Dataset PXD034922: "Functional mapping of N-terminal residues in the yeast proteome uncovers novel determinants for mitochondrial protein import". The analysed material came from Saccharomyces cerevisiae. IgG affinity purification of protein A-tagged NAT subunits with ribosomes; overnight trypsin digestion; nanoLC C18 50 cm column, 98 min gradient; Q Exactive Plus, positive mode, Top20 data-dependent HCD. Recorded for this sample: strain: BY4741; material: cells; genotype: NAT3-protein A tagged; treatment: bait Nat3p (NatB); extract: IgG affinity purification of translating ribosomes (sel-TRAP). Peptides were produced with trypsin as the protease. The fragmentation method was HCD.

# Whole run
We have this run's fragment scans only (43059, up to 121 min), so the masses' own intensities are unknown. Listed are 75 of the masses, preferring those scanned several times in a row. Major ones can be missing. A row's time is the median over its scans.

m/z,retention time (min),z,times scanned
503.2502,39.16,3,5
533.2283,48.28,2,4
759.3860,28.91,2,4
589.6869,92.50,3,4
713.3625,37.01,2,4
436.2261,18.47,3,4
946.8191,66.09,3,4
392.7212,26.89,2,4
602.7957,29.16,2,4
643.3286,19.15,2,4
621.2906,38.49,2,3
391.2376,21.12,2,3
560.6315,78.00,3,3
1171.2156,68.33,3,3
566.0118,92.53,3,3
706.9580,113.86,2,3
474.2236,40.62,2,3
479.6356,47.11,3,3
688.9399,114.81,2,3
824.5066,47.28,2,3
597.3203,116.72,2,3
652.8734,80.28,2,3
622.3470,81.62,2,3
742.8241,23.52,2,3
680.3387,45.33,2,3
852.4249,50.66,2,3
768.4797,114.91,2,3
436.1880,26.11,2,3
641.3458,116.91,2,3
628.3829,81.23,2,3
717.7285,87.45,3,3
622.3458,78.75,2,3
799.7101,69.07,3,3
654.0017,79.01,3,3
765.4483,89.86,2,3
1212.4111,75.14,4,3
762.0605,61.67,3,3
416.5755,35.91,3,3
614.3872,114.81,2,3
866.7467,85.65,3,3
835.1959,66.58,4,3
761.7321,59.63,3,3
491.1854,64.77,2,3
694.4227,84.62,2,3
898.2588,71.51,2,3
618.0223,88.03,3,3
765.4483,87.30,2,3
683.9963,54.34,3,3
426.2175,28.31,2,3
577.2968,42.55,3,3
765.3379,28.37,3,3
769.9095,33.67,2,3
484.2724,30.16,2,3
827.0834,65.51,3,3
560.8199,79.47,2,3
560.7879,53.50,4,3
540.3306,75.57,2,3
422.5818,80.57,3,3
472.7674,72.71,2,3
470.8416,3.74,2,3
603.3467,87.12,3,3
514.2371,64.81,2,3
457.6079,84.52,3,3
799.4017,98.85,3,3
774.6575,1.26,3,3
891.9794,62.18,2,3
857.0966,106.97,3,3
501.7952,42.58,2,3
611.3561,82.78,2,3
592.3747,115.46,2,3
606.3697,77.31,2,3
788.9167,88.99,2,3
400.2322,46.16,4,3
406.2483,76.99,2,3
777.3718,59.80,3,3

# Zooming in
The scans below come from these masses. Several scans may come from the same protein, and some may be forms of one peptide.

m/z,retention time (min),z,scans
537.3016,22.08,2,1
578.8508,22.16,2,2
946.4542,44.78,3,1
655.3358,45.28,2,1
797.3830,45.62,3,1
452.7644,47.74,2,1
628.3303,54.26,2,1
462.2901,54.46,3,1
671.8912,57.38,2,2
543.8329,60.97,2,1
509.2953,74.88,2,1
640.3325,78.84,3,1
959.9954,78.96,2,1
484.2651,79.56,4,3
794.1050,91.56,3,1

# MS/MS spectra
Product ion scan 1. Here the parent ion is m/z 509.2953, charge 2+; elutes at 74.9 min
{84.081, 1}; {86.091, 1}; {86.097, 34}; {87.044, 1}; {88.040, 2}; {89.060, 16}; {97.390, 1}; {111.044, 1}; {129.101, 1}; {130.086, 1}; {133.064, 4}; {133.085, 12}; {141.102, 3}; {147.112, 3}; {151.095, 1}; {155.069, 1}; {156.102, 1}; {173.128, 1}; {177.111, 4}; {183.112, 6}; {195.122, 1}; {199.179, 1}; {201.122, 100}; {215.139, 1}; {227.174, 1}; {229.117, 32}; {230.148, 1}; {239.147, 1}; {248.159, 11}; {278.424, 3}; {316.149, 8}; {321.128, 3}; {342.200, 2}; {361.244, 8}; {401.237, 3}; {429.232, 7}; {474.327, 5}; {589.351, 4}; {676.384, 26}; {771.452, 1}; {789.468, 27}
Peak assignments:
ion	m/z
imm. K-NH3	84.081
imm. L/I	86.097
a1	88.040
y1-H2O	129.101
y1-NH3	130.086
y1	147.112
int(LL-CO)	199.179
a2	201.122
int(LT)	215.139
int(LL)	227.174
b2	229.117
y2-H2O	230.148
y2	248.159
int(LSD)	316.149
b3	342.200
y3	361.244
a4	401.237
b4	429.232
y4	474.327
y5	589.351
y6	676.384
y7-H2O	771.452
y7	789.468
Possible sequences:
#1 DLLSDILTK	0.95
Source protein: Putative ATP-dependent RNA helicase ECM32 (ECM32, P32644) (or a close relative)

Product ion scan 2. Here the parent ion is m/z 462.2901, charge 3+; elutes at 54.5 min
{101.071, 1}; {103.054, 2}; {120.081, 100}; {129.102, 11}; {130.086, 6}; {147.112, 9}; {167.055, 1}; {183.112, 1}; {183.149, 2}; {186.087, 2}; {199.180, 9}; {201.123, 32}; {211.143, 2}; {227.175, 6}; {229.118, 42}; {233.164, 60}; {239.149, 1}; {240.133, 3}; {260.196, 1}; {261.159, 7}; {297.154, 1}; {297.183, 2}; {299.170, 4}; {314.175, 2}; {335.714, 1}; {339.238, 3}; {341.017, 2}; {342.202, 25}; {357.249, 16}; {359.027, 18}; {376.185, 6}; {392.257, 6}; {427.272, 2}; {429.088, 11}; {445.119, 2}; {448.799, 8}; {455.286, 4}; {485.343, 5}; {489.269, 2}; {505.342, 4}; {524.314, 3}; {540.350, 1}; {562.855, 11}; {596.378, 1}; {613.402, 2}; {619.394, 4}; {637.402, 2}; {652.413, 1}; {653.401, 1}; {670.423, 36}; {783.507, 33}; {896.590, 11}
Peak assignments:
ion	m/z
imm. Q	101.071
imm. F	120.081
y1-H2O	129.102
y1-NH3	130.086
y1	147.112
int(PI-CO)	183.149
int(GQ)	186.087
int(LL-CO)	199.180
int(ID-CO)	201.123
int(PI)	211.143
int(LL)	227.175
int(ID)	229.118
a2	233.164
y2	260.196
b2	261.159
int(LGQ)	299.170
y6++	335.714
y3-H2O	339.238
int(IDL)	342.202
y3	357.249
b3	376.185
y7++	392.257
y8++	448.799
int(IDLL)	455.286
y4	485.343
b4	489.269
y9++	505.342
y10++	562.855
y5-NH3	596.378
y5	613.402
y11++	619.394
y6-NH3	653.401
y6	670.423
y7	783.507
y8	896.590
Possible sequences:
#1 FIDLLLGQKPIK	0.99
Source protein: Putative ATP-dependent RNA helicase ECM32 (ECM32, P32644)

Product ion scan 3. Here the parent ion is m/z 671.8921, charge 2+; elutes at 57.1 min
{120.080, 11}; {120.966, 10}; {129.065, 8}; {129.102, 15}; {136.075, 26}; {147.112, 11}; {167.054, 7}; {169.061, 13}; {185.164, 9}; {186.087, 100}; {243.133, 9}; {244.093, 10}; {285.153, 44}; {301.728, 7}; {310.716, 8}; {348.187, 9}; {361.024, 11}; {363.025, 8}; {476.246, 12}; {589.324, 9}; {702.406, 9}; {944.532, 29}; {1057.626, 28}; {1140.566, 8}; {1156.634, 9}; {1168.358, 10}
Peak assignments:
ion	m/z
y1-H2O	129.102
y1	147.112
b2-NH3	169.061
b2	186.087
int(IE)	243.133
b3	285.153
y3	348.187
y4	476.246
y5	589.324
y6	702.406
y8	944.532
y9	1057.626
Possible sequences:
#1 GQVIEILLQSNK with an M+1 precursor	0.99
Source protein: SAGA complex subunit SPT3 (SPT3, P06844)

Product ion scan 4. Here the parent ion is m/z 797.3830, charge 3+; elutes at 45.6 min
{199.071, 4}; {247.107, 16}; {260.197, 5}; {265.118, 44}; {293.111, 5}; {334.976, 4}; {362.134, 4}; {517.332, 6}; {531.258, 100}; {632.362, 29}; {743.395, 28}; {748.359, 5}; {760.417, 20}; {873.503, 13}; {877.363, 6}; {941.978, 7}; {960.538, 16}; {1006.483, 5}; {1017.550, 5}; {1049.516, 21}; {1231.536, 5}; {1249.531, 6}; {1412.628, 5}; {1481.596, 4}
Peak assignments:
ion	m/z
y2	260.197
a2	265.118
b2	293.111
b3-H2O	362.134
y5	517.332
y6	632.362
y7-NH3	743.395
y7	760.417
y8	873.503
b7-H2O	877.363
y9	960.538
y19++	1049.516
b11-H2O	1249.531
Possible sequences:
#1 EYSETERPSTSYSLQN[Deamidated]GSILK	0.90
Source protein: Putative ATP-dependent RNA helicase ECM32 (ECM32, P32644)

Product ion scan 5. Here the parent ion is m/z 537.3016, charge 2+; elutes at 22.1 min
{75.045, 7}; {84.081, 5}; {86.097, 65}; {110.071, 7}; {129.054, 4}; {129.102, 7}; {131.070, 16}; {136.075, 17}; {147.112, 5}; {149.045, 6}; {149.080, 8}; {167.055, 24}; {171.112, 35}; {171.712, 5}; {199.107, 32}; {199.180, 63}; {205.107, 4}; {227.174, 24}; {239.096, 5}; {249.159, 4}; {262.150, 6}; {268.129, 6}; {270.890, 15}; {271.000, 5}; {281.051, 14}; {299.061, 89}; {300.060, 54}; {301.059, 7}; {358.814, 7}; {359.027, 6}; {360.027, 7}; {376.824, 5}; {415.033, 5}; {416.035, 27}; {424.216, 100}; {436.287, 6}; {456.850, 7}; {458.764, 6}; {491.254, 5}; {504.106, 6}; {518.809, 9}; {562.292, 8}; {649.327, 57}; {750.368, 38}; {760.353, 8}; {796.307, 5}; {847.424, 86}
Peak assignments:
ion	m/z
imm. L/I	86.097
int(PT-CO)	171.112
int(PT)	199.107
a2	199.180
b2	227.174
y2	262.150
y8++	424.216
y4	491.254
y5	562.292
y6	649.327
y7	750.368
y8	847.424
Possible sequences:
#1 LLPTSAQTSR	0.99
Source protein: Putative ATP-dependent RNA helicase ECM32 (ECM32, P32644)

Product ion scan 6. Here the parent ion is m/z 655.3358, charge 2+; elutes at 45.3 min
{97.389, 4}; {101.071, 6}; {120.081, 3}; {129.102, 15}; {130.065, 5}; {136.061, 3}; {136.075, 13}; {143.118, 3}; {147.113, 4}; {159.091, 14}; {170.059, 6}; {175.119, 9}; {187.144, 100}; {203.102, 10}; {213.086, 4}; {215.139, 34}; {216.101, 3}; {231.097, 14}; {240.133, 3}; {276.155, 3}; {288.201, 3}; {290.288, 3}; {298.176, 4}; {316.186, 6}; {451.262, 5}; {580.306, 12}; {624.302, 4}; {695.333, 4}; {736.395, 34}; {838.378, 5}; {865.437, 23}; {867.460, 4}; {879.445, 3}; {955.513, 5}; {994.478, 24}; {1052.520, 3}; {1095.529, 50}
Peak assignments:
ion	m/z
imm. Y	136.075
y1	175.119
a2	187.144
int(TE-CO)	203.102
int(TE-H2O)	213.086
b2	215.139
int(TE)	231.097
y2	288.201
b3-H2O	298.176
b3	316.186
y3	451.262
y4	580.306
y6	736.395
y7	865.437
y8	994.478
y9	1095.529
Possible sequences:
#1 TLTEEGVEYLR	0.99
Source protein: Small ribosomal subunit protein eS10A (RPS10A, Q08745) (or a close relative)

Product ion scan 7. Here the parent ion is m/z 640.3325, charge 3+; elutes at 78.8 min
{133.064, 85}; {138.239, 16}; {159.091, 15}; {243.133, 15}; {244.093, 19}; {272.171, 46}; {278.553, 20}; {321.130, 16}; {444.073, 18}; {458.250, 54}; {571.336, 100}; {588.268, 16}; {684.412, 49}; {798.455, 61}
Peak assignments:
ion	m/z
imm. W	159.091
b2	243.133
int(EN)	244.093
y2	272.171
y3	458.250
y4	571.336
y5	684.412
y6	798.455
Possible sequences:
#1 LENEFVQNFNILWPR	0.90
Source protein: Putative ATP-dependent RNA helicase ECM32 (ECM32, P32644)

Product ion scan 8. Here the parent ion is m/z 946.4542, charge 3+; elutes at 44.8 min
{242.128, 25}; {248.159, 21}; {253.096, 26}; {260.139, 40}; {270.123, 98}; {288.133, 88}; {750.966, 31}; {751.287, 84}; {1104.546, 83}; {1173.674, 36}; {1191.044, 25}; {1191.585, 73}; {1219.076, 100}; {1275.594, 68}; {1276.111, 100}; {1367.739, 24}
Peak assignments:
ion	m/z
y2	248.159
a2	260.139
b2-H2O	270.123
b2	288.133
y10	1104.546
y11	1191.585
y23++	1219.076
y24++	1275.594
Possible sequences:
#1 WTIGSDTESSREPSISPNENTTSITK	0.60
Source protein: Putative ATP-dependent RNA helicase ECM32 (ECM32, P32644), if the peptide is right

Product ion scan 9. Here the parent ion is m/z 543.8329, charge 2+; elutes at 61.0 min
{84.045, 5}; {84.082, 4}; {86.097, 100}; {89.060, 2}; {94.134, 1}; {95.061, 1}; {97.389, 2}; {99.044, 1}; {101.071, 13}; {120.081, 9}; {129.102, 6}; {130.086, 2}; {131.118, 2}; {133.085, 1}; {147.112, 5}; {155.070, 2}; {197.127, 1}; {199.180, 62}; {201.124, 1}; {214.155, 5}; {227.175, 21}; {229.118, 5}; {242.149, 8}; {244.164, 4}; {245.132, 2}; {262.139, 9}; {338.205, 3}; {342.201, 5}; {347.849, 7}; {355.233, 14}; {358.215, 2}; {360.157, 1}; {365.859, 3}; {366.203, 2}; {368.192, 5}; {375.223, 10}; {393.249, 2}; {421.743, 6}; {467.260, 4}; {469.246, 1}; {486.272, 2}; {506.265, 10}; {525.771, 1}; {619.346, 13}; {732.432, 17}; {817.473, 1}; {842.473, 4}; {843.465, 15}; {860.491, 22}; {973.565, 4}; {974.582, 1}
Peak assignments:
ion	m/z
imm. Q-NH3	84.045
imm. K-NH3	84.082
imm. L/I	86.097
imm. Q	101.071
y1-H2O	129.102
y1-NH3	130.086
y1	147.112
a2	199.180
int(LD-CO)	201.124
int(IQ-CO)	214.155
b2	227.175
int(LD)	229.118
int(IQ)	242.149
int(LM)	245.132
y2	262.139
b3-NH3	338.205
b3	355.233
int(ILM)	358.215
int(MLD)	360.157
y3	375.223
y7-H2O++	421.743
int(QILM)	486.272
y4	506.265
y5	619.346
y6	732.432
y7-H2O	842.473
y7-NH3	843.465
y7	860.491
y8	973.565
Possible sequences:
#1 IIQILMLDK	0.99
Source protein: Putative ATP-dependent RNA helicase ECM32 (ECM32, P32644)

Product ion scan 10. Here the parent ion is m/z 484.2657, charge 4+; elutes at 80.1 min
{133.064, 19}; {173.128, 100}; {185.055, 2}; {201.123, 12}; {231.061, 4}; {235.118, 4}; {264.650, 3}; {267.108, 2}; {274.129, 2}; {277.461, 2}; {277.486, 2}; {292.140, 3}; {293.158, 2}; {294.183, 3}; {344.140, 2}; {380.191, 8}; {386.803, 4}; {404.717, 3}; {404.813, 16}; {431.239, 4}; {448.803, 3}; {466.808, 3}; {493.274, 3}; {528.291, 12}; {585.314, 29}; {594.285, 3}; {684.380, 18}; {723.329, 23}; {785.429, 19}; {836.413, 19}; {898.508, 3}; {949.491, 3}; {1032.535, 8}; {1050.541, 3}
Peak assignments:
ion	m/z
a2	173.128
b2	201.123
int(DD)	231.061
int(PH)	235.118
y4++	264.650
int(HE)	267.108
int(GPH)	292.140
y5++	293.158
y2	294.183
int(IHE)	380.191
y3	431.239
int(LIHE)	493.274
y4	528.291
y5	585.314
y6	684.380
y7	785.429
y8	898.508
Possible sequences:
#1 SIDDLIHEIITVGPHFK	0.99
Source protein: Large ribosomal subunit protein uL30A (RPL7A, P05737) (or a close relative)

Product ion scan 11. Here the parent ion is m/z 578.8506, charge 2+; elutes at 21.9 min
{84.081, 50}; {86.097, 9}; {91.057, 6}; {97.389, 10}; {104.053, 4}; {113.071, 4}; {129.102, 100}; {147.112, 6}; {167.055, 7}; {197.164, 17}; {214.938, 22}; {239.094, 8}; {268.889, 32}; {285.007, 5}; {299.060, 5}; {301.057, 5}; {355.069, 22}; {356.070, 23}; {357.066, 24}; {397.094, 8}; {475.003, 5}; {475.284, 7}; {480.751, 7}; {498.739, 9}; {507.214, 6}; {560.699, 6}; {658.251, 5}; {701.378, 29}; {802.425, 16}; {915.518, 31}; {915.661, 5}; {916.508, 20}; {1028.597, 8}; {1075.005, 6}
Peak assignments:
ion	m/z
imm. K-NH3	84.081
imm. L/I	86.097
y1-H2O	129.102
y1	147.112
y4	475.284
y6	701.378
y7	802.425
y9	1028.597
Possible sequences:
#1 KILTPESQLK	0.99
Source protein: Large ribosomal subunit protein uL30A (RPL7A, P05737) (or a close relative)

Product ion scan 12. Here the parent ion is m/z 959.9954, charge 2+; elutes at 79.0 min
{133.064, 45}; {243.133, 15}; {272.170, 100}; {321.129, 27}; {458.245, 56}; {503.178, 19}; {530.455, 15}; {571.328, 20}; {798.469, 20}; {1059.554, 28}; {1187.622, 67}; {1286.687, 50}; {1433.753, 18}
The same neutral mass as scan 7, in a different charge state and at about the same time. The peaks in common include scan 7's b2, y2, y3, y4 and y6.
Peak assignments:
ion	m/z
b2	243.133
y2	272.170
y3	458.245
y4	571.328
y6	798.469
y8	1059.554
y9	1187.622
y10	1286.687
y11	1433.753
Possible sequences:
#1 LENEFVQNFNILWPR	0.99
Source protein: Putative ATP-dependent RNA helicase ECM32 (ECM32, P32644)

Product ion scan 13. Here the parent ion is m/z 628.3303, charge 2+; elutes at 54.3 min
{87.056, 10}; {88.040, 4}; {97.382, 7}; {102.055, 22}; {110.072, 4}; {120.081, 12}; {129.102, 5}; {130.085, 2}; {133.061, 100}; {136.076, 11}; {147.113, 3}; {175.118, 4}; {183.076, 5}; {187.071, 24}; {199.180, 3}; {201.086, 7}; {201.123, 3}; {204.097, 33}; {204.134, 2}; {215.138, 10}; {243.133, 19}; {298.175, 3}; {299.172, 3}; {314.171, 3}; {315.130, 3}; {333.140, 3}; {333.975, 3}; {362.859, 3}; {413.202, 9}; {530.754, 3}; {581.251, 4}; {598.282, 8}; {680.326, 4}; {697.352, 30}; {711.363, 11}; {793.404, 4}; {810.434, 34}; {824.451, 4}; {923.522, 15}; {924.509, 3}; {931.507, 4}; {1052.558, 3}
Peak assignments:
ion	m/z
imm. N	87.056
imm. D	88.040
imm. E	102.055
y1	133.061
int(EA-H2O)	183.076
y2-NH3	187.071
int(EA)	201.086
int(LS)	201.123
y2	204.097
int(IE-CO)	215.138
int(IE)	243.133
int(PLS)	298.175
int(NAI)	299.172
int(IEA)	314.171
y3-H2O	315.130
y3	333.140
int(PLSD)	413.202
int(PLSDNA)	598.282
b7-NH3	680.326
b7	697.352
b8-NH3	793.404
b8	810.434
b9	923.522
b10	1052.558
Possible sequences:
#1 VPLSDNAIIEAN	0.85
Source protein: Large ribosomal subunit protein uL30A (RPL7A, P05737) (or a close relative)

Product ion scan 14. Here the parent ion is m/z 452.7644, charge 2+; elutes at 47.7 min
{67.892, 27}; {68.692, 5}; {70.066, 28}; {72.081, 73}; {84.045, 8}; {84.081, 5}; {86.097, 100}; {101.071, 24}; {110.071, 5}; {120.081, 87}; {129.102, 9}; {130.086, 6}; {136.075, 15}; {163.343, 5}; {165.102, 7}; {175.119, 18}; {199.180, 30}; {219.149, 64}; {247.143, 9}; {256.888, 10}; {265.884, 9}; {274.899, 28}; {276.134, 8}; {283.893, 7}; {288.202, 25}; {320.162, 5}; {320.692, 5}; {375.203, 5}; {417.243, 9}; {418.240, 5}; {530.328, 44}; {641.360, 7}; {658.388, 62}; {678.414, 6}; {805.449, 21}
Peak assignments:
ion	m/z
imm. V	72.081
imm. E-H2O	84.045
imm. L/I	86.097
imm. Q	101.071
imm. F	120.081
y1	175.119
a2	219.149
b2	247.143
int(FQ)	276.134
y2	288.202
y5-H2O++	320.692
b3	375.203
y3	417.243
y4	530.328
y5-NH3	641.360
y5	658.388
y6	805.449
Possible sequences:
#1 VFQIELR	0.99
Source protein: CTD kinase subunit beta (CTK2, P46962)

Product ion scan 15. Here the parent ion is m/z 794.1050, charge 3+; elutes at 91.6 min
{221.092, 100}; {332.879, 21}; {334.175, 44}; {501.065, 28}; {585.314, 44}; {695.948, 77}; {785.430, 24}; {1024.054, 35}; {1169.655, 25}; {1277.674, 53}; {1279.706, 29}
Peak assignments:
ion	m/z
b2	221.092
b3	334.175
y5	585.314
y7	785.430
y18++	1024.054
Possible sequences:
#1 YGILSIDDLIHEIITVGPHFK	0.60
Source protein: Large ribosomal subunit protein uL30A (RPL7A, P05737) (or a close relative), if the peptide is right

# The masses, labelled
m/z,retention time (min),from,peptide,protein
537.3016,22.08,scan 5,LLPTSAQTSR,ECM32
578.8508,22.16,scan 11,KILTPESQLK,RPL7A (or a close relative)
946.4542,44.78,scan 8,WTIGSDTESSREPSISPNENTTSITK (uncertain),"ECM32, if the peptide is right"
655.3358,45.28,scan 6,TLTEEGVEYLR,RPS10A (or a close relative)
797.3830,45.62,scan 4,EYSETERPSTSYSLQN[Deamidated]GSILK,ECM32
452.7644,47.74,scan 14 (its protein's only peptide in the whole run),VFQIELR,CTK2 (rests on one peptide)
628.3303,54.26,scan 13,VPLSDNAIIEAN,RPL7A (or a close relative)
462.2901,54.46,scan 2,FIDLLLGQKPIK,ECM32
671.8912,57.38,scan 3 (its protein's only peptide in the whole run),GQVIEILLQSNK with an M+1 precursor,SPT3 (rests on one peptide)
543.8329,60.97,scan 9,IIQILMLDK,ECM32
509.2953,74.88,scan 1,DLLSDILTK,ECM32 (or a close relative)
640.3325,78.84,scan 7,LENEFVQNFNILWPR,ECM32
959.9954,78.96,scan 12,LENEFVQNFNILWPR,ECM32
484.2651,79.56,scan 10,SIDDLIHEIITVGPHFK,RPL7A (or a close relative)
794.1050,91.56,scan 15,YGILSIDDLIHEIITVGPHFK (uncertain),"RPL7A (or a close relative), if the peptide is right"

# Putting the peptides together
- Scans 1, 2, 4, 5, 7, 9 and 12: 6 peptides of Putative ATP-dependent RNA helicase ECM32 (ECM32, P32644). These scans cover residues 72-92, 496-510, 601-610, 623-634, 958-966 and 984-992 of its 1121 residues. 1 of the peptides could also come from a close relative. Scan 8 may belong here too.
- Scans 10, 11 and 13: 3 peptides of Large ribosomal subunit protein uL30A (RPL7A, P05737). These scans cover residues 5-14, 161-172 and 180-196 of its 244 residues. Each could also come from a close relative. Scan 15 may belong here too.